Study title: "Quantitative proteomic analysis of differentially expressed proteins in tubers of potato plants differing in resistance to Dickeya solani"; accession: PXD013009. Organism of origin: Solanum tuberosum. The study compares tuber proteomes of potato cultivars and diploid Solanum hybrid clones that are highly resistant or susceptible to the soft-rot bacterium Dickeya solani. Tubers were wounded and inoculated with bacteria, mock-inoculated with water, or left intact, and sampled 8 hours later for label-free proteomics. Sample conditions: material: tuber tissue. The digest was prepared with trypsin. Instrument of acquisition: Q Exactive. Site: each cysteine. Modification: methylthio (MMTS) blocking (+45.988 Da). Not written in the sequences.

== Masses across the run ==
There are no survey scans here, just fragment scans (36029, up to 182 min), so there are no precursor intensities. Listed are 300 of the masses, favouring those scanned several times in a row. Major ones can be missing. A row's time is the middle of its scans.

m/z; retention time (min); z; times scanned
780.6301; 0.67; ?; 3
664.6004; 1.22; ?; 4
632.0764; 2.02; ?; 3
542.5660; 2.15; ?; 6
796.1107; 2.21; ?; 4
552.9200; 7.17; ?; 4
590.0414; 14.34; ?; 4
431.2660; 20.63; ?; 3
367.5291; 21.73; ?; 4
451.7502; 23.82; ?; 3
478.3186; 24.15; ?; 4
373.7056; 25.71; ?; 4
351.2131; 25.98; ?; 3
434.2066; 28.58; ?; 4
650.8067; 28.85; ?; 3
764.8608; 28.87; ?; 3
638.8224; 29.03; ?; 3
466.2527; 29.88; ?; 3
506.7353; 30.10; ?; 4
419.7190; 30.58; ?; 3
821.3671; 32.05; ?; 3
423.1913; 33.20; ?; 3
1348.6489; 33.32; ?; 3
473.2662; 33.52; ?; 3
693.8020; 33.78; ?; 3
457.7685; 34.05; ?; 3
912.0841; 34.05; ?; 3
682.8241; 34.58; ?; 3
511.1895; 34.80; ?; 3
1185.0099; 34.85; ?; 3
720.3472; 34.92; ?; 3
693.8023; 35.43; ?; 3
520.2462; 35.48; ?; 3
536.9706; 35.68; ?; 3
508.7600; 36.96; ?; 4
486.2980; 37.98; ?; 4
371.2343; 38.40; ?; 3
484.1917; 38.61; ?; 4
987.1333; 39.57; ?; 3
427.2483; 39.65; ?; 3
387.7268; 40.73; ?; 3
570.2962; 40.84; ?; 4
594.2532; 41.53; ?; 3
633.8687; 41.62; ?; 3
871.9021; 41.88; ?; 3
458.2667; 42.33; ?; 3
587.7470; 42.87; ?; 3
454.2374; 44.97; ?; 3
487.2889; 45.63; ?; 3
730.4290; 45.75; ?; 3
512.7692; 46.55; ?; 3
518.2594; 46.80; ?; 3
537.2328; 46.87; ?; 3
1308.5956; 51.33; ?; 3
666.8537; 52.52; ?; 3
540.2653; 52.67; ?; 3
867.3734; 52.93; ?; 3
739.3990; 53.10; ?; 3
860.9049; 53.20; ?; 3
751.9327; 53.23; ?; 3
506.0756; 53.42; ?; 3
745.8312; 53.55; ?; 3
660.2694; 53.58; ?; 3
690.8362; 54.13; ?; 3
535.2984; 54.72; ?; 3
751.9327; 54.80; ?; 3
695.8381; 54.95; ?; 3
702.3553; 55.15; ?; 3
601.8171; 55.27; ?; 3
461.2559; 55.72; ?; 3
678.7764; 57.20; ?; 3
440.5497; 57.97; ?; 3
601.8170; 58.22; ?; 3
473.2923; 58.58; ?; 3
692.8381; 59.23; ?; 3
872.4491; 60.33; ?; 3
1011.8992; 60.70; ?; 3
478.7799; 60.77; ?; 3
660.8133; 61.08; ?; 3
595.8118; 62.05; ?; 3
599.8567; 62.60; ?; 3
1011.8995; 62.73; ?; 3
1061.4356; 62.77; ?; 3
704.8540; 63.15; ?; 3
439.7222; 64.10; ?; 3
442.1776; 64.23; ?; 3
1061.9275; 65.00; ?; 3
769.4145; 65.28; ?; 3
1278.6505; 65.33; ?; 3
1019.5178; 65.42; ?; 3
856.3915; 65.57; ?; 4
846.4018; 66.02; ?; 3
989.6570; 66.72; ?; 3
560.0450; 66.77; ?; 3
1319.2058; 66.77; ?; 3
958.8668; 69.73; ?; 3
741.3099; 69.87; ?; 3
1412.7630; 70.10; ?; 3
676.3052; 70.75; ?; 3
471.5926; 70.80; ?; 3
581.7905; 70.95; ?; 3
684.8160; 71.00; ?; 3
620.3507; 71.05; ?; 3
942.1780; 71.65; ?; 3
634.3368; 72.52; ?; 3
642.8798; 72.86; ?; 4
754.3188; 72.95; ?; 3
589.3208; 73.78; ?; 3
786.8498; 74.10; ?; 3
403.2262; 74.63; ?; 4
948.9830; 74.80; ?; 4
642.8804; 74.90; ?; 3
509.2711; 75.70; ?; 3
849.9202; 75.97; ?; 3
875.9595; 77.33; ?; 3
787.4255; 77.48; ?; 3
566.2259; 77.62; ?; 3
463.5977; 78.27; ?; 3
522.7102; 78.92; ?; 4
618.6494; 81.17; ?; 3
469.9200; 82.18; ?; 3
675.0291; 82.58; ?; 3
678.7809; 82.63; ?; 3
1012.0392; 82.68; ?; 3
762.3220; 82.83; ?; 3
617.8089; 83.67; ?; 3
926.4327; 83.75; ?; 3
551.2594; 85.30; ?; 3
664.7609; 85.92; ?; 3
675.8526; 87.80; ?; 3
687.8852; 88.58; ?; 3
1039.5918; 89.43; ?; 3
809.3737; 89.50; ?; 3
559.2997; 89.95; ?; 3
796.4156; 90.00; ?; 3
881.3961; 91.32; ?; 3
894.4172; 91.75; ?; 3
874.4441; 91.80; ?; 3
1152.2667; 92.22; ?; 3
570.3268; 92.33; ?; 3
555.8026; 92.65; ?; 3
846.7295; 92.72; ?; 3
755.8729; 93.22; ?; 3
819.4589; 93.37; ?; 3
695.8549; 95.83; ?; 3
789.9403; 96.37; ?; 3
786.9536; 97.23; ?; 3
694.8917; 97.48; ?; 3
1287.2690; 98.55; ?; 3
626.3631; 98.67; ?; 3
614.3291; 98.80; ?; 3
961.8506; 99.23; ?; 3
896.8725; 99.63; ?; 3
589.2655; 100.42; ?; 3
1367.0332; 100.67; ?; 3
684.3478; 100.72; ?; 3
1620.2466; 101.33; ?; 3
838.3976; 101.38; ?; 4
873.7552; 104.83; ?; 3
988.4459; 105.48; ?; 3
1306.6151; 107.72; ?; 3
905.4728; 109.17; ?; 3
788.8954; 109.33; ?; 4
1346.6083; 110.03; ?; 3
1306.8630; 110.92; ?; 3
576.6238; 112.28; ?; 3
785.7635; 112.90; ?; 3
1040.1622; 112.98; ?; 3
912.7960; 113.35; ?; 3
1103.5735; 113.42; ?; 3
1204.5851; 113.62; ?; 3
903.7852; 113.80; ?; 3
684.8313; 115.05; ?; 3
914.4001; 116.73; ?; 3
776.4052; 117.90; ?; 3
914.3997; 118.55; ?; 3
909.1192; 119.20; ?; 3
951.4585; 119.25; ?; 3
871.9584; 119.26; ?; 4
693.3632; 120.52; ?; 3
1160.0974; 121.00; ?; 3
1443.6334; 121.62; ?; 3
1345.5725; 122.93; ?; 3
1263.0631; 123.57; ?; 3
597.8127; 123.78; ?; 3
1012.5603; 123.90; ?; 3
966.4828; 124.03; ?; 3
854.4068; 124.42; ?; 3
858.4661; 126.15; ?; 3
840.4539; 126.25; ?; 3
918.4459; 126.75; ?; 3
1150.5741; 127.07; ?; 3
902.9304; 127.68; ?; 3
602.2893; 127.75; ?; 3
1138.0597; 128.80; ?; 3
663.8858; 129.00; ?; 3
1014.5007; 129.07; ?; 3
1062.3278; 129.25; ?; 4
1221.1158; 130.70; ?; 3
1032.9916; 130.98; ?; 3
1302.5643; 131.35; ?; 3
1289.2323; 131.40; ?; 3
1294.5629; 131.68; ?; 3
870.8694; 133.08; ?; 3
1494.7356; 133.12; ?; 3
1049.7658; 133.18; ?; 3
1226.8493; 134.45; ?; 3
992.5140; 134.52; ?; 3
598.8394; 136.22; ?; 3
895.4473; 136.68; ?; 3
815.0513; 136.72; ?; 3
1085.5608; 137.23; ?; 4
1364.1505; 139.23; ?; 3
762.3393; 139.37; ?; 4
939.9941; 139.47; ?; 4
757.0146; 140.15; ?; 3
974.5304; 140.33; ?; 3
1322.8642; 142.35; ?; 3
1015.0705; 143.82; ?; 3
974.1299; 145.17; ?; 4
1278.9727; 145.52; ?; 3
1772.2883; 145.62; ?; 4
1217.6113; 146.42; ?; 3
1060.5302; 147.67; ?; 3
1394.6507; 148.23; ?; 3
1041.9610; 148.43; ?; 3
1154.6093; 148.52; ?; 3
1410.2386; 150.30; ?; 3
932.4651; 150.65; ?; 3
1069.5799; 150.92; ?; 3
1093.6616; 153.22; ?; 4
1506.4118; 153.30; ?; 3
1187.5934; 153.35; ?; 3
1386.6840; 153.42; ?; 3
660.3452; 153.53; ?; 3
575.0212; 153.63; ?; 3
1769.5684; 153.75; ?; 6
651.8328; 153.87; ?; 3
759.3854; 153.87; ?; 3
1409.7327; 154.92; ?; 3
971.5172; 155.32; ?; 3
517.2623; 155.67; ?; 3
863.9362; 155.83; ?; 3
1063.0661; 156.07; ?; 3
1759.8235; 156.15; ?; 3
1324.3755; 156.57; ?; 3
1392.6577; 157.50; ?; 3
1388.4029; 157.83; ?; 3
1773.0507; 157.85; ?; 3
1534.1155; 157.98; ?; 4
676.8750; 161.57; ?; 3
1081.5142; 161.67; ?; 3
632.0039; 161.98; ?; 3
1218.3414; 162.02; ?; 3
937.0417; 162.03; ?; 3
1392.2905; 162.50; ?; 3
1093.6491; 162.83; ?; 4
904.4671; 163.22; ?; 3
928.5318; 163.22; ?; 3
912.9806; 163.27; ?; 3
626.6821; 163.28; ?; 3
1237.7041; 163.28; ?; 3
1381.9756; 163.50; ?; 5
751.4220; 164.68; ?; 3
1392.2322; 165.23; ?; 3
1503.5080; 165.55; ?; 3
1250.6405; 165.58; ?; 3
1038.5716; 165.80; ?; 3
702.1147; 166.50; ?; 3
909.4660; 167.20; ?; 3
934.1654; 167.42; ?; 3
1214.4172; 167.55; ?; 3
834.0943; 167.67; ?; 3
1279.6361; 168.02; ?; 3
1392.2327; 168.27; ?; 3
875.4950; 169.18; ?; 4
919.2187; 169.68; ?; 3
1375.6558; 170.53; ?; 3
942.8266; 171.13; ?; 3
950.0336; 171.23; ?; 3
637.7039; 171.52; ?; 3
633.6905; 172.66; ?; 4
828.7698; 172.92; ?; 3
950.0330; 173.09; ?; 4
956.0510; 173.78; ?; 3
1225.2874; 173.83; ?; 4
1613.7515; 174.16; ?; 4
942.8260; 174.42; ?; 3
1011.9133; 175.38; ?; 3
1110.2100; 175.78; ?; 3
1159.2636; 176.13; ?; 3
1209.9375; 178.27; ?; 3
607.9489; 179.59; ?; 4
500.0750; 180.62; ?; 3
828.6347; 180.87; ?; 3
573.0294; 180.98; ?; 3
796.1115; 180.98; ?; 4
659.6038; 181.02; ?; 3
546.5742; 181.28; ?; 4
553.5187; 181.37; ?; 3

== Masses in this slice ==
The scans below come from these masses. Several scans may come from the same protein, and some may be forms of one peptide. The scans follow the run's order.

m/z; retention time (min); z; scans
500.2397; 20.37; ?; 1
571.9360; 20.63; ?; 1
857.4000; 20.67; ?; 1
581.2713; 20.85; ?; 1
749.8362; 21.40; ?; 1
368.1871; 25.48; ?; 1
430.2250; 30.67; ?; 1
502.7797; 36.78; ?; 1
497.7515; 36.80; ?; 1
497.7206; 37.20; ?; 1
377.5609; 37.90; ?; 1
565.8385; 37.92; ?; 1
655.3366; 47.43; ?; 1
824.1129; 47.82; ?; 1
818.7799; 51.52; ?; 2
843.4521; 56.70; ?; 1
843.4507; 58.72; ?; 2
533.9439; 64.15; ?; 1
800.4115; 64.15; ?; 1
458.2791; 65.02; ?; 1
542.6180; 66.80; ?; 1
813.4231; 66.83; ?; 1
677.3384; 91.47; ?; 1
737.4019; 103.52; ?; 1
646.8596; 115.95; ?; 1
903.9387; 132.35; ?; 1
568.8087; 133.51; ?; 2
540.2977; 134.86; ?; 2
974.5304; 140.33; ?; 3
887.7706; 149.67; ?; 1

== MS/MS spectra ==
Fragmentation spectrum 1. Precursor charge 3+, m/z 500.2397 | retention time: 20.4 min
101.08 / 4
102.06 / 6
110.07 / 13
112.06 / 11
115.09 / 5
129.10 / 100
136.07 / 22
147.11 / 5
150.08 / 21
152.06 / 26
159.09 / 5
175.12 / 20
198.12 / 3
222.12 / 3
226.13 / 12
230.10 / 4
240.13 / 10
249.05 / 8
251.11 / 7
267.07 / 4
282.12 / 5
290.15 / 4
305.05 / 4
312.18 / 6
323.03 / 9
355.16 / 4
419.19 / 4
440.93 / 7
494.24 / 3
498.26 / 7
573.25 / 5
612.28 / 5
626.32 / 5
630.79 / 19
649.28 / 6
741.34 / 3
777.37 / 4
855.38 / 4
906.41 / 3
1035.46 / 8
Rank 1: EKEEKNDQWHR
Match confidence: very strong
Fragment ions: 175.12 = y1; 110.07 = imm H; 240.13 = b2-H2O; 498.26 = y3; 312.18 = y2; 102.06 = a1; 159.09 = imm W; 612.28 = y9-H2O²⁺; 626.32 = y4; 855.38 = y6; 419.19 = y6-H2O²⁺; 741.34 = y5; 494.24 = parent-H2O³⁺

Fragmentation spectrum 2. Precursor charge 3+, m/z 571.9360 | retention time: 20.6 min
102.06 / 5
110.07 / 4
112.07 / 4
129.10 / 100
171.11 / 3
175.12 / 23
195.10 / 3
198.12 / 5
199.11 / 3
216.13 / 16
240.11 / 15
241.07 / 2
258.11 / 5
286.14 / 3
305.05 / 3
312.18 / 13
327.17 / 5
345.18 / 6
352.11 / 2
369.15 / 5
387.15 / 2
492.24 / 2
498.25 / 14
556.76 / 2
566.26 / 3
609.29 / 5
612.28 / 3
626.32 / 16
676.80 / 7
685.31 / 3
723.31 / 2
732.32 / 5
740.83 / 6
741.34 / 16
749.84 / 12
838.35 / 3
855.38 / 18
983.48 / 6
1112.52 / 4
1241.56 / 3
Rank 1: SKEQEEKNDQWHR
Match confidence: very strong
Fragment ions: 175.12 = y1; 855.38 = y6; 626.32 = y4; 741.34 = y5; 216.13 = b2; 498.25 = y3; 312.18 = y2; 749.84 = y11²⁺; 676.80 = y10-NH3²⁺; 345.18 = b3; 983.48 = y7; 740.83 = y11-H2O²⁺; 198.12 = b2-H2O; 327.17 = b3-H2O; 609.29 = y4-NH3; 102.06 = imm E; 110.07 = imm H; 1112.52 = y8; 1241.56 = y9; 199.11 = b2-NH3; 612.28 = y9-H2O²⁺; 838.35 = y6-NH3; 566.26 = parent-NH3³⁺; 685.31 = y10²⁺; 556.76 = y8²⁺; 492.24 = y7²⁺; 387.15 = EQE internal

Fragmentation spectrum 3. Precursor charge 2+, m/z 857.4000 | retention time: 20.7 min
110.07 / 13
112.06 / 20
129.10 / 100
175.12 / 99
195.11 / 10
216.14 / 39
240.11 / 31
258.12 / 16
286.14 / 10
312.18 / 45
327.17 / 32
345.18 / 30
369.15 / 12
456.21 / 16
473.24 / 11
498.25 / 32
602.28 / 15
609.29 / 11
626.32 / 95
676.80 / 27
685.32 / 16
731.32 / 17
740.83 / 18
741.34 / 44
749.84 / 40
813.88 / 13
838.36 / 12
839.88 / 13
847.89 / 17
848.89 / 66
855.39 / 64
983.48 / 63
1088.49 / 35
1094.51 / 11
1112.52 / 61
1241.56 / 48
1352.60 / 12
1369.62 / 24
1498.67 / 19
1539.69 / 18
The same neutral mass as scan 2, at another charge and at about the same time. Shared peaks include scan 2's y4, y5, y6, y7, y8, y9, y10²⁺ and y11²⁺.
Rank 1: SKEQEEKNDQWHR
Match confidence: very strong
Fragment ions: 175.12 = y1; 626.32 = y4; 848.89 = parent-NH3²⁺; 855.39 = y6; 983.48 = y7; 1112.52 = y8; 1241.56 = y9; 312.18 = y2; 741.34 = y5; 749.84 = y11²⁺; 216.14 = b2; 1088.49 = b9; 327.17 = b3-H2O; 345.18 = b3; 676.80 = y10-NH3²⁺; 1369.62 = y10; 1498.67 = y11; 740.83 = y11-H2O²⁺; 1539.69 = b12; 731.32 = b6; 456.21 = b4-NH3; 685.32 = y10²⁺; 602.28 = b5; 813.88 = y12²⁺; 110.07 = imm H; 1352.60 = y10-NH3; 838.36 = y6-NH3; 473.24 = b4; 1094.51 = y8-H2O; 609.29 = y4-NH3

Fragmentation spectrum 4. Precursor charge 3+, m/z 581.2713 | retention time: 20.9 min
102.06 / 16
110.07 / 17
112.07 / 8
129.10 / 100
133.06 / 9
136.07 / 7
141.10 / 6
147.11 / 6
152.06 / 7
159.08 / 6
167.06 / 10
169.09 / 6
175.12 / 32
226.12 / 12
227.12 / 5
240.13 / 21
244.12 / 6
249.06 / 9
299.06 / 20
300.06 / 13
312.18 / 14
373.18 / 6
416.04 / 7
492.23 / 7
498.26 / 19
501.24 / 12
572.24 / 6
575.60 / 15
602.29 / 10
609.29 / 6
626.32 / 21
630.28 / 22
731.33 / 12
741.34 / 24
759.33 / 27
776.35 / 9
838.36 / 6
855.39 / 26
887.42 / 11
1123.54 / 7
Rank 1: SREQEEKNDQWHR
Match confidence: very strong
Fragment ions: 175.12 = y1; 759.33 = b6; 855.39 = y6; 741.34 = y5; 630.28 = b5; 626.32 = y4; 498.26 = y3; 110.07 = imm H; 575.60 = parent-NH3³⁺; 312.18 = y2; 731.33 = a6; 501.24 = b4; 887.42 = b7; 602.29 = a5; 492.23 = b8-H2O²⁺; 609.29 = y4-NH3; 373.18 = b3; 838.36 = y6-NH3; 227.12 = b2-NH3

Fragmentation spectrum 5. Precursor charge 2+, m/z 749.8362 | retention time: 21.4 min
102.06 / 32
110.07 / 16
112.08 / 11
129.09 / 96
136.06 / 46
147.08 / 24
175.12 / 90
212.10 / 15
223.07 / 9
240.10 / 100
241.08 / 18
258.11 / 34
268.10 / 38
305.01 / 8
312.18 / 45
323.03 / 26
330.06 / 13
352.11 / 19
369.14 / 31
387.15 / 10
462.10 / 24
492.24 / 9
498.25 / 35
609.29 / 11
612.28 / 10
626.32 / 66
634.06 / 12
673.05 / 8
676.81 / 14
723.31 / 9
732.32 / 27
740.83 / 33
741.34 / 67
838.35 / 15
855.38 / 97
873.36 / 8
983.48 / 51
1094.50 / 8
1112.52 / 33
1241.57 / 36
Against scan 3, this peptide measures about 215.13 Da lighter. Shared peaks include that scan's y1, y2, y4, y5, y6, y7, y8 and y9. Shifted by that mass: scan 3's b4 to 258.11 (b2 here), b5 to 387.15 (b3 here), b9 to 873.36 (b7 here).
Rank 1: EQEEKNDQWHR
Match confidence: very strong
Fragment ions: 855.38 = y6; 175.12 = y1; 741.34 = y5; 626.32 = y4; 983.48 = y7; 312.18 = y2; 1241.57 = y9; 258.11 = b2; 1112.52 = y8; 740.83 = parent-H2O²⁺; 102.06 = a1; 369.14 = b3-H2O; 110.07 = imm H; 838.35 = y6-NH3; 676.81 = y10-NH3²⁺; 609.29 = y4-NH3; 612.28 = y9-H2O²⁺; 387.15 = b3; 492.24 = y7²⁺; 1094.50 = y8-H2O; 873.36 = b7

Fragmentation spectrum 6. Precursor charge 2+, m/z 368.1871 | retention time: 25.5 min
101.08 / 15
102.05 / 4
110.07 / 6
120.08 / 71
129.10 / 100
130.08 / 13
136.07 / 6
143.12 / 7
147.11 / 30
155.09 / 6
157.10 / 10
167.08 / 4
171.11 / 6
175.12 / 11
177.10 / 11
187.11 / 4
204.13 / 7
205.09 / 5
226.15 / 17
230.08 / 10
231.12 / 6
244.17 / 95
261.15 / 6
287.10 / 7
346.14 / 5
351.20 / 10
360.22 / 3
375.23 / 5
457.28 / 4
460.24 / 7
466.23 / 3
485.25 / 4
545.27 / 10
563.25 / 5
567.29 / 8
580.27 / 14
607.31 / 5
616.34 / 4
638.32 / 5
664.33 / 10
Rank 1: AGFTDPK
Match confidence: very strong
Fragment ions: 244.17 = y2; 120.08 = imm F; 147.11 = y1; 664.33 = y6; 460.24 = y4; 607.31 = y5

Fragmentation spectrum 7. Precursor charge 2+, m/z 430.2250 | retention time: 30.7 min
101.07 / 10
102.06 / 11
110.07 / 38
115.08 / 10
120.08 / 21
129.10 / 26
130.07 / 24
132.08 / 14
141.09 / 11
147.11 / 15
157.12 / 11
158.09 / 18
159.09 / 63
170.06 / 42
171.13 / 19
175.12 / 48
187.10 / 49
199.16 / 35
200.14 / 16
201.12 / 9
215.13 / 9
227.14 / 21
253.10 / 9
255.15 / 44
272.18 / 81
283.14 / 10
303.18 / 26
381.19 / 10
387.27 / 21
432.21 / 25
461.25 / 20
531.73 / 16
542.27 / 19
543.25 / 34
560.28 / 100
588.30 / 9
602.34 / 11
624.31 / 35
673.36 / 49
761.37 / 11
Rank 1: WIQEAGR
Match confidence: very strong
Fragment ions: 560.28 = y5; 272.18 = a2; 159.09 = imm W; 673.36 = y6; 175.12 = y1; 543.25 = y5-NH3; 303.18 = y3; 432.21 = y4; 542.27 = y5-H2O

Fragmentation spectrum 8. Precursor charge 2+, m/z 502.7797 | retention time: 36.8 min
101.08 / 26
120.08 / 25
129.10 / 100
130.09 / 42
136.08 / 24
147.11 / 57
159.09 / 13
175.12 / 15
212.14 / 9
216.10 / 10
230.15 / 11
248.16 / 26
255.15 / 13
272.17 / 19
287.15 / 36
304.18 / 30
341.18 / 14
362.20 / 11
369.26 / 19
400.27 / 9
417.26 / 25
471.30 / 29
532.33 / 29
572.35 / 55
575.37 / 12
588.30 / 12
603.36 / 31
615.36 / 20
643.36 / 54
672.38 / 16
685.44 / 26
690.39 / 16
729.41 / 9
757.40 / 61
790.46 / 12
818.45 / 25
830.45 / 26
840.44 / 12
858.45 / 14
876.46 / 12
Rank 1: FRLPENTK
Match confidence: very strong
Fragment ions: 129.10 = y1-H2O; 757.40 = b6; 147.11 = y1; 643.36 = b5; 130.09 = y1-NH3; 287.15 = b2-NH3; 304.18 = b2; 830.45 = a7; 248.16 = y2; 417.26 = b3; 120.08 = imm F; 615.36 = a5; 858.45 = b7; 840.44 = b7-H2O; 588.30 = y5; 362.20 = y3; 230.15 = y2-H2O; 729.41 = a6

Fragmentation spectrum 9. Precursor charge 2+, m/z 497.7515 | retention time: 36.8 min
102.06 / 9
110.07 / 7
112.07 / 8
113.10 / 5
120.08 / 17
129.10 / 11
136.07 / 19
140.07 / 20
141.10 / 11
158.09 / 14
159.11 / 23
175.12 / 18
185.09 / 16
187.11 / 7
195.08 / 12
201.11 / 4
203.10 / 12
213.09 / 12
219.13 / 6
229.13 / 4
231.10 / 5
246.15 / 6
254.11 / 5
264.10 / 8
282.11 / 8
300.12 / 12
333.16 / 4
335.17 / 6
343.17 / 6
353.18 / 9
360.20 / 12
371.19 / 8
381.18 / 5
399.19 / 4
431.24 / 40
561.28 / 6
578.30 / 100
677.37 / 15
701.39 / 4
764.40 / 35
Rank 1: ETSVFANAR
Match confidence: very strong
Fragment ions: 578.30 = y5; 431.24 = y4; 764.40 = y7; 159.11 = SV-CO internal; 175.12 = y1; 120.08 = imm F; 677.37 = y6; 300.12 = b3-H2O; 203.10 = a2; 213.09 = b2-H2O; 360.20 = y3; 102.06 = a1; 187.11 = SV internal; 343.17 = y3-NH3; 561.28 = y5-NH3; 246.15 = y2; 231.10 = b2; 333.16 = FAN internal; 229.13 = y2-NH3; 399.19 = b4-H2O

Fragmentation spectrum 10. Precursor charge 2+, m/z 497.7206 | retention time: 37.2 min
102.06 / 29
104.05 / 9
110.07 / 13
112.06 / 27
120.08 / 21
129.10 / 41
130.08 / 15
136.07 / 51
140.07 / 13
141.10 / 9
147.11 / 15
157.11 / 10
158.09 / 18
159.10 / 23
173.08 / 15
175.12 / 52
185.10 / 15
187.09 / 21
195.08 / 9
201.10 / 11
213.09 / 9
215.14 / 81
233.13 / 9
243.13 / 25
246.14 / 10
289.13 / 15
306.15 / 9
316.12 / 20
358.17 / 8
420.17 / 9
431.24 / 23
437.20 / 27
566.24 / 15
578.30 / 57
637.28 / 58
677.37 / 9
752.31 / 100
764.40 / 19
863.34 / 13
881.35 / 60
Rank 1: IEDAEMMR
Match confidence: very strong
Fragment ions: 752.31 = y6; 215.14 = a2; 881.35 = y7; 637.28 = y5; 175.12 = y1; 102.06 = imm E; 437.20 = y3; 243.13 = b2; 316.12 = EDA internal; 566.24 = y4; 289.13 = y2-NH3; 863.34 = y7-H2O; 104.05 = imm M; 420.17 = y3-NH3
Likely also present: ETSVFANAR/2 at m/z 497.75, with 431.24 = y4; 578.30 = y5; 677.37 = y6; 764.40 = y7

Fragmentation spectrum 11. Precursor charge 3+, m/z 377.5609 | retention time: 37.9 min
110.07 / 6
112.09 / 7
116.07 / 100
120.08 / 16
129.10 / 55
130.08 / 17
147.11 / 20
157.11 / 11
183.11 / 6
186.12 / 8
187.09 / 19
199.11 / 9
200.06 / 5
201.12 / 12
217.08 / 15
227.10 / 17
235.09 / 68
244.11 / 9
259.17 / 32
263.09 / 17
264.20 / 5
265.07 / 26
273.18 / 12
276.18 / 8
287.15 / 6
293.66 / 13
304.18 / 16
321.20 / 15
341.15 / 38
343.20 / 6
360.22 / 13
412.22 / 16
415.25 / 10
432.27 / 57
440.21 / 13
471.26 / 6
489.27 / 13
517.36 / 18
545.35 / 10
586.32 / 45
Rank 1: RFKLPENVK
Match confidence: strong
Fragment ions: 432.27 = b3; 129.10 = y1-H2O; 586.32 = y5; 341.15 = PEN internal; 147.11 = y1; 517.36 = a4; 130.08 = y1-NH3; 120.08 = imm F; 304.18 = b2; 489.27 = y4; 293.66 = y5²⁺; 360.22 = y3; 440.21 = PENV internal; 273.18 = b4²⁺; 415.25 = b3-NH3; 545.35 = b4; 276.18 = a2; 471.26 = y4-H2O; 287.15 = b2-NH3; 343.20 = y3-NH3

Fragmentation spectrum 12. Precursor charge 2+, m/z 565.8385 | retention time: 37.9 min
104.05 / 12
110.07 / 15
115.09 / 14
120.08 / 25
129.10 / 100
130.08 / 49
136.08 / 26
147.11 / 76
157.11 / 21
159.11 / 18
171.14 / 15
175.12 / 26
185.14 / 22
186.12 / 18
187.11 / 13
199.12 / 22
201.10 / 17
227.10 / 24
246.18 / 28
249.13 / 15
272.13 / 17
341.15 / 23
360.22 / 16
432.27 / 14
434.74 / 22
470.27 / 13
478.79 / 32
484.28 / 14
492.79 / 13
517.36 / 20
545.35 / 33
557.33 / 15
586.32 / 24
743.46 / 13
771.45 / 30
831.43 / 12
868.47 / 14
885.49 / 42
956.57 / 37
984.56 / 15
The same neutral mass as scan 11, at another charge and at about the same time. Recurring here: scan 11's b3, b4, y1, y3 and y5.
Rank 1: RFKLPENVK
Match confidence: moderate
Fragment ions: 129.10 = y1-H2O; 147.11 = y1; 130.08 = y1-NH3; 885.49 = b7; 956.57 = a8; 545.35 = b4; 771.45 = b6; 246.18 = y2; 120.08 = imm F; 586.32 = y5; 227.10 = PE internal; 341.15 = PEN internal; 434.74 = b7-NH3²⁺; 517.36 = a4; 360.22 = y3; 984.56 = b8; 557.33 = parent-NH3²⁺; 484.28 = b8-NH3²⁺; 868.47 = b7-NH3; 432.27 = b3; 743.46 = a6; 492.79 = b8²⁺

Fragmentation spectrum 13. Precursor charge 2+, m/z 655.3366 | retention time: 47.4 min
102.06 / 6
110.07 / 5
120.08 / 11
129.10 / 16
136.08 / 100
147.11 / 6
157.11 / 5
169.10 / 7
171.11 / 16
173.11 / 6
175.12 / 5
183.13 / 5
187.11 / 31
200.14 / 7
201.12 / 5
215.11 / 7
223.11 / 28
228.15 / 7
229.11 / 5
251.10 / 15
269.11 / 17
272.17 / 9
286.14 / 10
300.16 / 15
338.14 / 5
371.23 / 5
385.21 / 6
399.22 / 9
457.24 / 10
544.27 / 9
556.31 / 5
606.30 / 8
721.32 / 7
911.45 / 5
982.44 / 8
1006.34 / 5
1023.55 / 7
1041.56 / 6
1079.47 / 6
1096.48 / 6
Rank 1: IGEVVKGDGVSYS
Match confidence: strong
Fragment ions: 136.08 = imm Y; 187.11 = VS internal; 269.11 = y2; 171.11 = b2; 251.10 = y2-H2O; 300.16 = b3; 286.14 = GEV internal; 399.22 = b4; 1023.55 = b11-H2O; 385.21 = GEVV internal; 1041.56 = b11; 102.06 = imm E; 338.14 = y3-H2O; 371.23 = a4; 911.45 = y9
Likely also present: DVNGGFDNGYPR/2 at m/z 655.79, with 175.12 = y1; 272.17 = y2; 606.30 = y5; 721.32 = y6; 982.44 = y9; 1096.48 = y10

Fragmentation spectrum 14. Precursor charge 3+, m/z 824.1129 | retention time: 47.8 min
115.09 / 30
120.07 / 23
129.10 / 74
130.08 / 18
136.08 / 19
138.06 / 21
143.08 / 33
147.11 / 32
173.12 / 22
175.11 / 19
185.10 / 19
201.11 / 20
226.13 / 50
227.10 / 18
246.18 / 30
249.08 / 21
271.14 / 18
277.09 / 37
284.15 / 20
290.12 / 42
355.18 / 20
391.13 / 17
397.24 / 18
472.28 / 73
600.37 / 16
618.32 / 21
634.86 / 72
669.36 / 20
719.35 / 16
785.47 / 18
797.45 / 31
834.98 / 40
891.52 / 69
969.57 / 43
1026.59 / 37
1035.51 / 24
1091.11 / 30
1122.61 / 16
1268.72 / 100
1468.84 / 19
Rank 1: AAM[Oxidation]ENGVLTVTVPKEEGKKPEVK
Match confidence: very strong
Fragment ions: 1268.72 = y11; 129.10 = y1-H2O; 472.28 = y4; 634.86 = y11²⁺; 891.52 = y16²⁺; 969.57 = y18²⁺; 290.12 = b3; 834.98 = y15²⁺; 277.09 = M[Oxidation]E internal; 1026.59 = y19²⁺; 143.08 = b2; 246.18 = y2; 1091.11 = y20²⁺; 115.09 = a2; 669.36 = PKEEGK internal; 1468.84 = y13; 271.14 = NGV internal; 227.10 = PE internal; 397.24 = VTVP internal; 391.13 = M[Oxidation]EN internal; 600.37 = y5

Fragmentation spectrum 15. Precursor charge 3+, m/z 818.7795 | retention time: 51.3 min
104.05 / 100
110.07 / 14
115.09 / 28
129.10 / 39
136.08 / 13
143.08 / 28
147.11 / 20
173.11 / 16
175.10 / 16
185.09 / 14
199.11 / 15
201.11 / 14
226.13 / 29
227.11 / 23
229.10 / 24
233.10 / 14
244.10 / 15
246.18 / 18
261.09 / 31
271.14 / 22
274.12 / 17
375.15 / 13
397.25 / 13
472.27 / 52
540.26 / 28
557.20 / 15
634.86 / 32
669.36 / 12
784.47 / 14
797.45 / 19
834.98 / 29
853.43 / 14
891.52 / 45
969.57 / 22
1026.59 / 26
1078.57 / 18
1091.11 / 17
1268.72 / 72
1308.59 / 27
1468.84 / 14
Relative to scan 14, this peptide measures about 16.00 Da lighter. Recurring here: that scan's y11, y11²⁺, y13, y15²⁺, y16²⁺, y18²⁺, y19²⁺ and y20²⁺. Moved by the same mass: scan 14's b3 to 274.12.
Rank 1: AAMENGVLTVTVPKEEGKKPEVK
Match confidence: very strong
Fragment ions: 104.05 = imm M; 1268.72 = y11; 472.27 = y4; 891.52 = y16²⁺; 129.10 = y1-H2O; 634.86 = y11²⁺; 261.09 = ME internal; 834.98 = y15²⁺; 143.08 = b2; 115.09 = a2; 1026.59 = y19²⁺; 969.57 = y18²⁺; 271.14 = NGV internal; 147.11 = y1; 246.18 = y2; 274.12 = b3; 1091.11 = y20²⁺; 557.20 = b6-NH3; 1468.84 = y13; 233.10 = ME-CO internal; 397.25 = VTVP internal; 669.36 = PKEEGK internal

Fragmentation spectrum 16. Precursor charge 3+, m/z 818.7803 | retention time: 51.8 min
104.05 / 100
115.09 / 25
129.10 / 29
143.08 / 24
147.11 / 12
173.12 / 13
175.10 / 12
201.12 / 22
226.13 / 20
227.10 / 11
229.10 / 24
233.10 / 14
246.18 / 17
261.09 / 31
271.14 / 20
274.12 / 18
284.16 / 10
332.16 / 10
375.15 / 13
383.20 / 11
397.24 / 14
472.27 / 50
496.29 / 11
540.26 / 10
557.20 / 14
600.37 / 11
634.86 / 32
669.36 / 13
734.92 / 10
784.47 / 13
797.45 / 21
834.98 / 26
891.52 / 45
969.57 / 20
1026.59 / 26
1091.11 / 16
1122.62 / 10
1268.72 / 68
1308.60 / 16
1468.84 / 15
The same precursor as scan 15. The peaks in common include scan 15's y11, y11²⁺, y13, y15²⁺, y16²⁺, y18²⁺, y19²⁺ and y20²⁺.
Rank 1: AAMENGVLTVTVPKEEGKKPEVK
Match confidence: very strong
Fragment ions: 104.05 = imm M; 1268.72 = y11; 472.27 = y4; 891.52 = y16²⁺; 634.86 = y11²⁺; 261.09 = ME internal; 129.10 = y1-H2O; 834.98 = y15²⁺; 1026.59 = y19²⁺; 115.09 = a2; 143.08 = b2; 271.14 = NGV internal; 969.57 = y18²⁺; 274.12 = b3; 246.18 = y2; 1091.11 = y20²⁺; 1468.84 = y13; 557.20 = b6-NH3; 233.10 = ME-CO internal; 397.24 = VTVP internal; 669.36 = PKEEGK internal; 227.10 = PE internal; 600.37 = y5; 734.92 = y13²⁺

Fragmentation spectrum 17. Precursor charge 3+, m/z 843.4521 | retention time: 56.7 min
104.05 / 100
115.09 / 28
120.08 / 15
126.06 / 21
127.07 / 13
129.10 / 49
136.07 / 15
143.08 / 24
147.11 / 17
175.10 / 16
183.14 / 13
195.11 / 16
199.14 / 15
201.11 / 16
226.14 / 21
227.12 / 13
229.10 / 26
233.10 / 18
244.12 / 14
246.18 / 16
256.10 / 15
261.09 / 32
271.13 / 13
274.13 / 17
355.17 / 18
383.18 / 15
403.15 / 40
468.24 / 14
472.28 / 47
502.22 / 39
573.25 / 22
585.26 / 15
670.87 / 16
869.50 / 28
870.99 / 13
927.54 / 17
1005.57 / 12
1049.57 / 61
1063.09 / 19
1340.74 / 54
Rank 1: AAM[Oxidation]DNGVLTVTVPKEEEKKPEVK
Match confidence: strong
Fragment ions: 104.05 = imm M; 1340.74 = y11; 472.28 = y4; 115.09 = a2; 143.08 = b2; 927.54 = y16²⁺; 670.87 = y11²⁺; 246.18 = y2; 870.99 = y15²⁺; 1005.57 = y18²⁺

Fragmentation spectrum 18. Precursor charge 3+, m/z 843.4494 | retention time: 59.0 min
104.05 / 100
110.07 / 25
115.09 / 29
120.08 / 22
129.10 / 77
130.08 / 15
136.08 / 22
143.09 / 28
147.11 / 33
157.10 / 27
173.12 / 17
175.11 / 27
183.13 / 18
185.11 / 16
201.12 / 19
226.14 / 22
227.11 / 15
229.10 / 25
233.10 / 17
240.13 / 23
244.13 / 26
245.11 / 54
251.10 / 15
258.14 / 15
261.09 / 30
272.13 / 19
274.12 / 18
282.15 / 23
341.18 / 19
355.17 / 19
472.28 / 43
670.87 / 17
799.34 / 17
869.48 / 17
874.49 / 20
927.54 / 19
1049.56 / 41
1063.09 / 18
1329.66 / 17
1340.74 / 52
Same precursor as scan 17, but 2 min later. The peaks in common include that scan's y4, y11, y11²⁺ and y16²⁺.
Rank 1: AAM[Oxidation]DNGVLTVTVPKEEEKKPEVK
Match confidence: weak
Fragment ions: 104.05 = imm M; 129.10 = y1-H2O; 1340.74 = y11; 472.28 = y4; 115.09 = a2; 927.54 = y16²⁺; 670.87 = y11²⁺

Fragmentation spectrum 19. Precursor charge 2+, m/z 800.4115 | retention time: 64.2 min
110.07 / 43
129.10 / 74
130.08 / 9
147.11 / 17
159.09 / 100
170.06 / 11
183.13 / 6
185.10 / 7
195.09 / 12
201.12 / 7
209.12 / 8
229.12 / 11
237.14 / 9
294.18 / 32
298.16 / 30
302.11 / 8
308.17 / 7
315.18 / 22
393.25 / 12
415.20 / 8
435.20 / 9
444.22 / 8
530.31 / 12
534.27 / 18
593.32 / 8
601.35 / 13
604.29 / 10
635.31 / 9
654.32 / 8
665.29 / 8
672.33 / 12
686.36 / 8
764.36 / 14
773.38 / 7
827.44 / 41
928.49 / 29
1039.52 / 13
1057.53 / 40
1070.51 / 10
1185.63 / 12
Rank 1: IDWKETPEAHVFK
Match confidence: very strong
Fragment ions: 159.09 = imm W; 129.10 = y1-H2O; 110.07 = imm H; 827.44 = y7; 1057.53 = y9; 294.18 = y2; 928.49 = y8; 315.18 = WK internal; 534.27 = PEAHV internal; 147.11 = y1; 1039.52 = y9-H2O; 601.35 = y5; 530.31 = y4; 1185.63 = y10; 393.25 = y3; 672.33 = b5; 1070.51 = b9; 604.29 = b10²⁺; 435.20 = PEAH internal; 237.14 = HV internal; 415.20 = b3; 444.22 = WKE internal; 593.32 = y10²⁺; 302.11 = DW internal; 654.32 = b5-H2O; 686.36 = y11²⁺; 773.38 = b6; 308.17 = AHV internal

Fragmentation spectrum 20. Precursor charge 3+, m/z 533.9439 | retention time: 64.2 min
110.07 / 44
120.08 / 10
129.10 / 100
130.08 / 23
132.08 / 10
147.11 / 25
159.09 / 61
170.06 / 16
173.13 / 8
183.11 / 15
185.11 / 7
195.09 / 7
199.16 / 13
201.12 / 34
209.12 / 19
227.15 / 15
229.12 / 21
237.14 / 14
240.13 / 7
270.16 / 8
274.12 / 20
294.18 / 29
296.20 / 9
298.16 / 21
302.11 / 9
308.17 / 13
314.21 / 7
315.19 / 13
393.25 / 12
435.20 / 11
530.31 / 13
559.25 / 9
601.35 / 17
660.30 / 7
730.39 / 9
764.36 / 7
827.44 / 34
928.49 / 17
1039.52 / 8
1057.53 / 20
Same neutral mass as scan 19, in a different charge state and at about the same time. Shared peaks include that scan's y1, y2, y3, y4, y5, y7, y8 and y9.
Rank 1: IDWKETPEAHVFK
Match confidence: very strong
Fragment ions: 129.10 = y1-H2O; 159.09 = imm W; 110.07 = imm H; 201.12 = a2; 827.44 = y7; 294.18 = y2; 147.11 = y1; 274.12 = DW-CO internal; 1057.53 = y9; 601.35 = y5; 928.49 = y8; 237.14 = HV internal; 308.17 = AHV internal; 530.31 = y4; 393.25 = y3; 435.20 = PEAH internal; 120.08 = imm F; 559.25 = DWKE internal; 730.39 = y6; 302.11 = DW internal; 1039.52 = y9-H2O

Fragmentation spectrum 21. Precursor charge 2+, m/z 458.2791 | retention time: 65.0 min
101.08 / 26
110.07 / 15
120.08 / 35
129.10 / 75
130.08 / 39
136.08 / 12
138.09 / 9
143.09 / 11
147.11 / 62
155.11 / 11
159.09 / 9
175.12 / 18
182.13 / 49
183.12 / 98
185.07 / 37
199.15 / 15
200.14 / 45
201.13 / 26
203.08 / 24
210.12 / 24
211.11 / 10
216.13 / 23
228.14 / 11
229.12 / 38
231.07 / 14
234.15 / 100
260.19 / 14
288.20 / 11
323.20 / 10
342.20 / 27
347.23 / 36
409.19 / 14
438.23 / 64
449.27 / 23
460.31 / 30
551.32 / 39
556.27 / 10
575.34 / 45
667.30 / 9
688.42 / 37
Rank 1: QVLDIISK
Match confidence: very strong
Fragment ions: 234.15 = y2; 438.23 = b4-H2O; 147.11 = y1; 575.34 = y5; 200.14 = a2; 130.08 = y1-NH3; 551.32 = b5-H2O; 229.12 = LD internal; 688.42 = y6; 347.23 = y3; 460.31 = y4; 342.20 = LDI internal; 210.12 = b2-H2O; 449.27 = parent-H2O²⁺; 216.13 = y2-H2O; 211.11 = b2-NH3

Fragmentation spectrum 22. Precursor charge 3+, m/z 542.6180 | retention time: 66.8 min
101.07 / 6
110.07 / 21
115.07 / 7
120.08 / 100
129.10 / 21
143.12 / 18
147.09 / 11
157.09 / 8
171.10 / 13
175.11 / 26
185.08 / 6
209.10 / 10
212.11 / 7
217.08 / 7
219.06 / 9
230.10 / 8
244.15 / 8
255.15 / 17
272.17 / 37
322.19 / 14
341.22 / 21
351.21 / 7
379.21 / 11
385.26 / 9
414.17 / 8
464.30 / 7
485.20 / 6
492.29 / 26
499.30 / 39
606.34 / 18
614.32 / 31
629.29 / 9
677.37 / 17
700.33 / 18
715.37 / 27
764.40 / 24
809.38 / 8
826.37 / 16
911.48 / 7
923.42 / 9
Rank 1: GIAHITGGGFTDNIPR
Match confidence: very strong
Fragment ions: 120.08 = imm F; 499.30 = y4; 272.17 = y2; 614.32 = y5; 715.37 = y6; 492.29 = b5; 764.40 = b9; 110.07 = imm H; 143.12 = a2; 255.15 = y2-NH3; 322.19 = IAH internal; 379.21 = b4; 209.10 = AH internal; 385.26 = y3; 911.48 = b10; 217.08 = TD internal; 464.30 = a5

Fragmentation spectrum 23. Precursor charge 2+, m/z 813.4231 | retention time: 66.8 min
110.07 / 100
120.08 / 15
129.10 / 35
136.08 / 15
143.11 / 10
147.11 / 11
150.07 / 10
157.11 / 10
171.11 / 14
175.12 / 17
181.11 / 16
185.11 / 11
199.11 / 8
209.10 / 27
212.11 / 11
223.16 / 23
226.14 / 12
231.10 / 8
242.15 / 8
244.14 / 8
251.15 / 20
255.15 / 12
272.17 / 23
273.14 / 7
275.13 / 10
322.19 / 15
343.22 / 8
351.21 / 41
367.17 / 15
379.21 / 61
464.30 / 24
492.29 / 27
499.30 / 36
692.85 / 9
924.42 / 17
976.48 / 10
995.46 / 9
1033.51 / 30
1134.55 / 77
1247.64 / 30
The same neutral mass as scan 22, in a different charge state and at about the same time. The peaks in common include that scan's b4, b5, y2 and y4.
Rank 1: GIAHITGGGFTDNIPR
Match confidence: very strong
Fragment ions: 110.07 = imm H; 1134.55 = y11; 379.21 = b4; 351.21 = a4; 499.30 = y4; 1033.51 = y10; 1247.64 = y12; 209.10 = AH internal; 492.29 = b5; 464.30 = a5; 272.17 = y2; 181.11 = AH-CO internal; 120.08 = imm F; 322.19 = IAH internal; 171.11 = b2; 255.15 = y2-NH3; 976.48 = y9; 692.85 = y13²⁺; 242.15 = b3

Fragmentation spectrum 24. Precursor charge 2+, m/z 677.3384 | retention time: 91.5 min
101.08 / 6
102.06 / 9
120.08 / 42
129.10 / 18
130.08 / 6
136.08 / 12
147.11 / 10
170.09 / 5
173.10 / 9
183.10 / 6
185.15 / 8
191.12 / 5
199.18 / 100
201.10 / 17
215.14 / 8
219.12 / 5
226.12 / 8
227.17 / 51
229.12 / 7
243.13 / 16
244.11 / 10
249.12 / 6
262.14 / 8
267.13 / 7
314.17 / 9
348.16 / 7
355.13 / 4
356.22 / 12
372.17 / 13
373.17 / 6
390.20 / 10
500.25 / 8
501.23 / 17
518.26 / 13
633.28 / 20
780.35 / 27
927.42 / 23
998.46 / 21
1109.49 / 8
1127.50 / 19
Rank 1: LLEAFFDQQDK
Match confidence: very strong
Fragment ions: 199.18 = a2; 227.17 = b2; 120.08 = imm F; 780.35 = y6; 927.42 = y7; 998.46 = y8; 633.28 = y5; 1127.50 = y9; 501.23 = y4-NH3; 243.13 = LE internal; 518.26 = y4; 356.22 = b3; 390.20 = y3; 147.11 = y1; 314.17 = LEA internal; 262.14 = y2; 215.14 = LE-CO internal; 1109.49 = y9-H2O; 500.25 = y4-H2O; 348.16 = EAF internal; 373.17 = y3-NH3

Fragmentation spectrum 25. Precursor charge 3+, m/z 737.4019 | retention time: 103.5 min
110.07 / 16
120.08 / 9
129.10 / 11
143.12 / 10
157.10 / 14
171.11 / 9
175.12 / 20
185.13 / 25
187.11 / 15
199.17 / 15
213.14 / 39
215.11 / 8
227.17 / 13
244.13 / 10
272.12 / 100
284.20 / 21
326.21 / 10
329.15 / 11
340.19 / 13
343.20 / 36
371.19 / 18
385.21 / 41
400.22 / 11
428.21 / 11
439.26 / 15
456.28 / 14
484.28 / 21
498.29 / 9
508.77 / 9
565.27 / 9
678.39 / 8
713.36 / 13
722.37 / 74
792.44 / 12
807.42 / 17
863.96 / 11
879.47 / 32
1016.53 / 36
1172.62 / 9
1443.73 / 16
Rank 1: VGDVLIGLPSSGVHSNGFSLVR
Match confidence: very strong
Fragment ions: 272.12 = b3; 722.37 = y14²⁺; 385.21 = GDVL internal; 1016.53 = y9; 343.20 = a4; 879.47 = y8; 284.20 = LIG internal; 484.28 = b5; 175.12 = y1; 371.19 = b4; 807.42 = y16²⁺; 1443.73 = y14; 110.07 = imm H; 157.10 = b2; 456.28 = a5; 713.36 = y14-H2O²⁺; 792.44 = y7; 863.96 = y17²⁺; 129.10 = a2; 428.21 = PSSGV internal; 244.13 = a3; 143.12 = IG-CO internal; 120.08 = imm F; 171.11 = IG internal; 508.77 = y9²⁺; 565.27 = PSSGVH internal; 1172.62 = y11; 678.39 = y6

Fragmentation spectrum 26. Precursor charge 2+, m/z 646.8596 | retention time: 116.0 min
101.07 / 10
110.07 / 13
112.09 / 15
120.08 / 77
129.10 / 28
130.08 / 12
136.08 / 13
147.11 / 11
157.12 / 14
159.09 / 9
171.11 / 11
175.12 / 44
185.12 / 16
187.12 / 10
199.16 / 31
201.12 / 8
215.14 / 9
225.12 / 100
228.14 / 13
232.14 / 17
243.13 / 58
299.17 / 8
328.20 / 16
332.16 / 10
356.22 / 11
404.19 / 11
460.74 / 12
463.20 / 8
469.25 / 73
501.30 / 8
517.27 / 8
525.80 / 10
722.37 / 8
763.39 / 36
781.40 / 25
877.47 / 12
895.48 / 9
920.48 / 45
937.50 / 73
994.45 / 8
Rank 1: [Acetyl]-SLIPTFFGGRR
Match confidence: strong
Fragment ions: 225.12 = b2-H2O; 120.08 = imm F; 469.25 = y8²⁺; 937.50 = y8; 243.13 = b2; 920.48 = y8-NH3; 175.12 = y1; 112.09 = imm R-NH3; 460.74 = y8-NH3²⁺; 356.22 = b3; 525.80 = y9²⁺; 722.37 = y6-NH3

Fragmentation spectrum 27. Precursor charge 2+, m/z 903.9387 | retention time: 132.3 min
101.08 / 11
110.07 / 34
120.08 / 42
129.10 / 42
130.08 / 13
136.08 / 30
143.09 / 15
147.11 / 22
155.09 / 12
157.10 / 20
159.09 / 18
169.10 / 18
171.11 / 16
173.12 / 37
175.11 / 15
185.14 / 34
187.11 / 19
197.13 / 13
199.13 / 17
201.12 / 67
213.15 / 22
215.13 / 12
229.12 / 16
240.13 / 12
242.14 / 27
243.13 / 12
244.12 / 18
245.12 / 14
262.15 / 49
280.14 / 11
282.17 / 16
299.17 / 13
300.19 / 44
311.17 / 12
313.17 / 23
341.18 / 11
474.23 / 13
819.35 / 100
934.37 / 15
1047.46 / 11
Rank 1: SIVIEAFLDPVCPDSR
Match confidence: strong
Fragment ions: 819.35 = y7; 201.12 = b2; 262.15 = y2; 300.19 = b3; 120.08 = imm F; 934.37 = y8; 245.12 = y2-NH3; 474.23 = y4; 1047.46 = y9

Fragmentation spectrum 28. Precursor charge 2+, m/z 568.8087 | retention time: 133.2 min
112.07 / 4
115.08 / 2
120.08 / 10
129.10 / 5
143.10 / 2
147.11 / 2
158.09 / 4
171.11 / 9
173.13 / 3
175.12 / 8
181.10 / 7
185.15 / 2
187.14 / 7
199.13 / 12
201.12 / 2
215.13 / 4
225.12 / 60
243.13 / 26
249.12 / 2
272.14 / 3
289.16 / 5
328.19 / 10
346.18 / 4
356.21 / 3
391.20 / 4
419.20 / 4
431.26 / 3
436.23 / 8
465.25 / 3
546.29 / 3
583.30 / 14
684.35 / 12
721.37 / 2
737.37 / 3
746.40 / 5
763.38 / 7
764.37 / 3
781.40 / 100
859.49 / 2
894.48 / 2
Compared with scan 26, this peptide measures about 156.10 Da lighter. Recurring here: scan 26's b2, b3 and y1. Shifted by that mass, divided by the ion's charge: that scan's y8 to 781.40 (y7 here), y8²⁺ to 391.20 (y7²⁺ here).
Rank 1: [Acetyl]-SLIPTFFGGR
Match confidence: very strong
Fragment ions: 781.40 = y7; 225.12 = b2-H2O; 243.13 = b2; 583.30 = y5; 684.35 = y6; 120.08 = imm F; 436.23 = y4; 175.12 = y1; 763.38 = y7-H2O; 289.16 = y3; 346.18 = PTF internal; 158.09 = y1-NH3; 419.20 = y4-NH3; 391.20 = y7²⁺; 272.14 = y3-NH3; 764.37 = y7-NH3; 356.21 = b3; 894.48 = y8; 249.12 = TF internal

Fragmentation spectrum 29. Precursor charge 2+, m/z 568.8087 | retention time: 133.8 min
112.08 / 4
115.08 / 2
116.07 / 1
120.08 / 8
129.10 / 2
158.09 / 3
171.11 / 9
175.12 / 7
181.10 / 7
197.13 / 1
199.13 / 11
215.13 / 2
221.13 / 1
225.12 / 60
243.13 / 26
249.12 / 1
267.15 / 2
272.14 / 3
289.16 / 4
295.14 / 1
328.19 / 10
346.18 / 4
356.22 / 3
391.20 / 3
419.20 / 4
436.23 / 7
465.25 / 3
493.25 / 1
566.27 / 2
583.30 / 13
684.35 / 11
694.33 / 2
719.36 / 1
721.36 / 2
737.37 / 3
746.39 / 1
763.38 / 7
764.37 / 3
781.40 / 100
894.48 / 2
Same precursor as scan 28. Recurring here: that scan's y1, y3, y4, y5, y6, y7, y7²⁺ and y8.
Rank 1: [Acetyl]-SLIPTFFGGR
Match confidence: very strong
Fragment ions: 781.40 = y7; 225.12 = b2-H2O; 243.13 = b2; 583.30 = y5; 684.35 = y6; 120.08 = imm F; 436.23 = y4; 175.12 = y1; 289.16 = y3; 346.18 = PTF internal; 419.20 = y4-NH3; 158.09 = y1-NH3; 764.37 = y7-NH3; 272.14 = y3-NH3; 356.22 = b3; 391.20 = y7²⁺; 894.48 = y8; 267.15 = FF-CO internal; 566.27 = y5-NH3; 249.12 = TF internal; 221.13 = TF-CO internal; 493.25 = PTFF internal; 295.14 = FF internal

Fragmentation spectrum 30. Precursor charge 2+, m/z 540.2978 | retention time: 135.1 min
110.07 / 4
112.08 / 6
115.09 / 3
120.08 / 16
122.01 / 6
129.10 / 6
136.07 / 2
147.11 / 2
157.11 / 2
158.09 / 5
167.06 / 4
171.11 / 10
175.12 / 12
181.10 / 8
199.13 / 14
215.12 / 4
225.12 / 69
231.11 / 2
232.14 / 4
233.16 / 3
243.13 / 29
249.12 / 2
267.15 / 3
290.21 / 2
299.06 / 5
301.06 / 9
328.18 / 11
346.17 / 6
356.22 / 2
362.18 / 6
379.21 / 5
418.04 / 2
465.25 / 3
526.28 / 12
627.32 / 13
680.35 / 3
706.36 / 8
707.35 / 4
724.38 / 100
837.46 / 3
Rank 1: [Acetyl]-SLIPTFFGR
Match confidence: very strong
Fragment ions: 724.38 = y6; 225.12 = b2-H2O; 243.13 = b2; 120.08 = imm F; 627.32 = y5; 526.28 = y4; 175.12 = y1; 346.17 = PTF internal; 379.21 = y3; 158.09 = y1-NH3; 232.14 = y2; 707.35 = y6-NH3; 837.46 = y7; 356.22 = b3; 231.11 = TF-H2O internal; 249.12 = TF internal

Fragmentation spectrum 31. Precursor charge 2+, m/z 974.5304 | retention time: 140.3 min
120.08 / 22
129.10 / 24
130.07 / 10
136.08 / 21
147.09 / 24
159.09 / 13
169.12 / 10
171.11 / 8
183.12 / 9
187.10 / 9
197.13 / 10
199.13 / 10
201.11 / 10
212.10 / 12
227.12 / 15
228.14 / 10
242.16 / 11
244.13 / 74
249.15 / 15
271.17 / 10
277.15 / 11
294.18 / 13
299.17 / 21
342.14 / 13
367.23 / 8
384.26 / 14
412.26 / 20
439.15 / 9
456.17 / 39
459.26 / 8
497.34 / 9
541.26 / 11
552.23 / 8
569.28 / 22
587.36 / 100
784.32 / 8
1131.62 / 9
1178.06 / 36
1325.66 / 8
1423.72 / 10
Rank 1: GLGALIYEGSWTIPPVFK
Match confidence: strong
Fragment ions: 587.36 = y5; 120.08 = imm F; 136.08 = imm Y; 299.17 = b4; 412.26 = b5; 384.26 = a5; 294.18 = y2; 159.09 = imm W; 277.15 = y2-NH3; 1423.72 = y12; 228.14 = b3; 1131.62 = y10; 171.11 = b2

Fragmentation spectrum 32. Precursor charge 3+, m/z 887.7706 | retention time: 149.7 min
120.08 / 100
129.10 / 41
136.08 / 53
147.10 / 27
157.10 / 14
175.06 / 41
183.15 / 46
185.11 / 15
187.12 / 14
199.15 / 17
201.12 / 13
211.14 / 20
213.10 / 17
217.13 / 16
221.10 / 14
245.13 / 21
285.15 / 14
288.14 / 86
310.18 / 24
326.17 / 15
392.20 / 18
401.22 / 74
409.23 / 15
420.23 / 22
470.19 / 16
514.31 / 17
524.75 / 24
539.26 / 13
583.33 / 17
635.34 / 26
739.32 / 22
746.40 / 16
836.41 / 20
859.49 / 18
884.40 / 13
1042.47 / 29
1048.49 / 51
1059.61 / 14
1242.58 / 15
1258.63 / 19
Rank 1: GVYGAPFFFVNGFPLPDGGSPLDYK
Match confidence: weak
Fragment ions: 120.08 = imm F; 136.08 = imm Y; 1048.49 = y10; 129.10 = a2; 635.34 = y5; 310.18 = y2; 524.75 = y10²⁺; 836.41 = y8; 1258.63 = y12; 392.20 = PFF internal; 326.17 = LPD internal; 539.26 = PFFF internal

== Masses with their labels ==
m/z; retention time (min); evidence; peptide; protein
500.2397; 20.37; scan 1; EKEEKNDQWHR; a variant or close relative of Low molecular weight heat-shock protein (M1DJ69)
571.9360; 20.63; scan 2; SKEQEEKNDQWHR; a variant or close relative of Low molecular weight heat-shock protein (M1DJ69)
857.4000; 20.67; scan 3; SKEQEEKNDQWHR; a variant or close relative of Low molecular weight heat-shock protein (M1DJ69)
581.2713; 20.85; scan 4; SREQEEKNDQWHR; a variant or close relative of Low molecular weight heat-shock protein (M1DJ69)
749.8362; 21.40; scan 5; EQEEKNDQWHR; a variant or close relative of Low molecular weight heat-shock protein (M1DJ69)
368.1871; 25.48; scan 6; AGFTDPK; Thioredoxin-like fold domain-containing protein (A0ABQ7VW85)
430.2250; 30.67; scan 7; WIQEAGR; phosphoribosylformylglycinamidine cyclo-ligase (A0ABQ7V7Y4)
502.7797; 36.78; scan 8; FRLPENTK; a variant or close relative of Low molecular weight heat-shock protein (M1DJ69)
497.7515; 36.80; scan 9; ETSVFANAR; Low molecular weight heat-shock protein (M1DJ69)
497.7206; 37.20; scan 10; IEDAEMMR; phosphoribosylformylglycinamidine cyclo-ligase (A0ABQ7V7Y4)
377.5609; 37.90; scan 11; RFKLPENVK; -
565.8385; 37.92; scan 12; RFKLPENVK (uncertain); -
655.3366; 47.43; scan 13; IGEVVKGDGVSYS; phosphoribosylformylglycinamidine cyclo-ligase (A0ABQ7V7Y4)
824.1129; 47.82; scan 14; AAM[Oxidation]ENGVLTVTVPKEEGKKPEVK; a variant or close relative of Low molecular weight heat-shock protein (M1DJ69)
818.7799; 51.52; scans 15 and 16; AAMENGVLTVTVPKEEGKKPEVK; a variant or close relative of Low molecular weight heat-shock protein (M1DJ69)
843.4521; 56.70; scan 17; AAM[Oxidation]DNGVLTVTVPKEEEKKPEVK; a variant or close relative of Low molecular weight heat-shock protein (M1DJ69)
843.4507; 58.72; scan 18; AAM[Oxidation]DNGVLTVTVPKEEEKKPEVK (uncertain); a variant or close relative of Low molecular weight heat-shock protein (M1DJ69), if the peptide is right
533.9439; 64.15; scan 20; IDWKETPEAHVFK; Low molecular weight heat-shock protein (M1DJ69)
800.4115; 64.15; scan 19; IDWKETPEAHVFK; Low molecular weight heat-shock protein (M1DJ69)
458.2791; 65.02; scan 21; QVLDIISK; phosphoribosylformylglycinamidine cyclo-ligase (A0ABQ7V7Y4)
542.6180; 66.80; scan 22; GIAHITGGGFTDNIPR; phosphoribosylformylglycinamidine cyclo-ligase (A0ABQ7V7Y4)
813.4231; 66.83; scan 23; GIAHITGGGFTDNIPR; phosphoribosylformylglycinamidine cyclo-ligase (A0ABQ7V7Y4)
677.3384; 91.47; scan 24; LLEAFFDQQDK; Thioredoxin-like fold domain-containing protein (A0ABQ7VW85)
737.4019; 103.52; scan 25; VGDVLIGLPSSGVHSNGFSLVR; phosphoribosylformylglycinamidine cyclo-ligase (A0ABQ7V7Y4)
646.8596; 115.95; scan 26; [Acetyl]-SLIPTFFGGRR; a variant or close relative of Low molecular weight heat-shock protein (M1DJ69)
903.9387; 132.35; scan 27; SIVIEAFLDPVCPDSR; Thioredoxin-like fold domain-containing protein (A0ABQ7VW85)
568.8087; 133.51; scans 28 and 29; [Acetyl]-SLIPTFFGGR; a variant or close relative of Low molecular weight heat-shock protein (M1DJ69)
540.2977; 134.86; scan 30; [Acetyl]-SLIPTFFGR; Low molecular weight heat-shock protein (M1DJ69)
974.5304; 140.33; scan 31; GLGALIYEGSWTIPPVFK; phosphoribosylformylglycinamidine cyclo-ligase (A0ABQ7V7Y4)
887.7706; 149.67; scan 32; GVYGAPFFFVNGFPLPDGGSPLDYK (uncertain); Thioredoxin-like fold domain-containing protein (A0ABQ7VW85), if the peptide is right

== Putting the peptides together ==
- Scans 1, 2, 3, 4, 5, 8, 9, 14, 15, 16, 17, 19, 20, 26, 28, 29 and 30: 12 peptides of Low molecular weight heat-shock protein (LOC102578188, M1DJ69) or of its close relatives. Scan 18 may belong here too.
- Scans 6, 24 and 27: 3 peptides of Thioredoxin-like fold domain-containing protein (KY290_009899, A0ABQ7VW85). These scans cover residues 39-54, 107-117 and 153-159 of its 224 residues. Scan 32 may belong here too.
- Scans 7, 10, 13, 21, 22, 23, 25 and 31: 7 peptides of phosphoribosylformylglycinamidine cyclo-ligase (KY290_023710, A0ABQ7V7Y4). These scans cover residues 260-281, 316-323, 328-343, 348-380 and 413-425 of its 425 residues.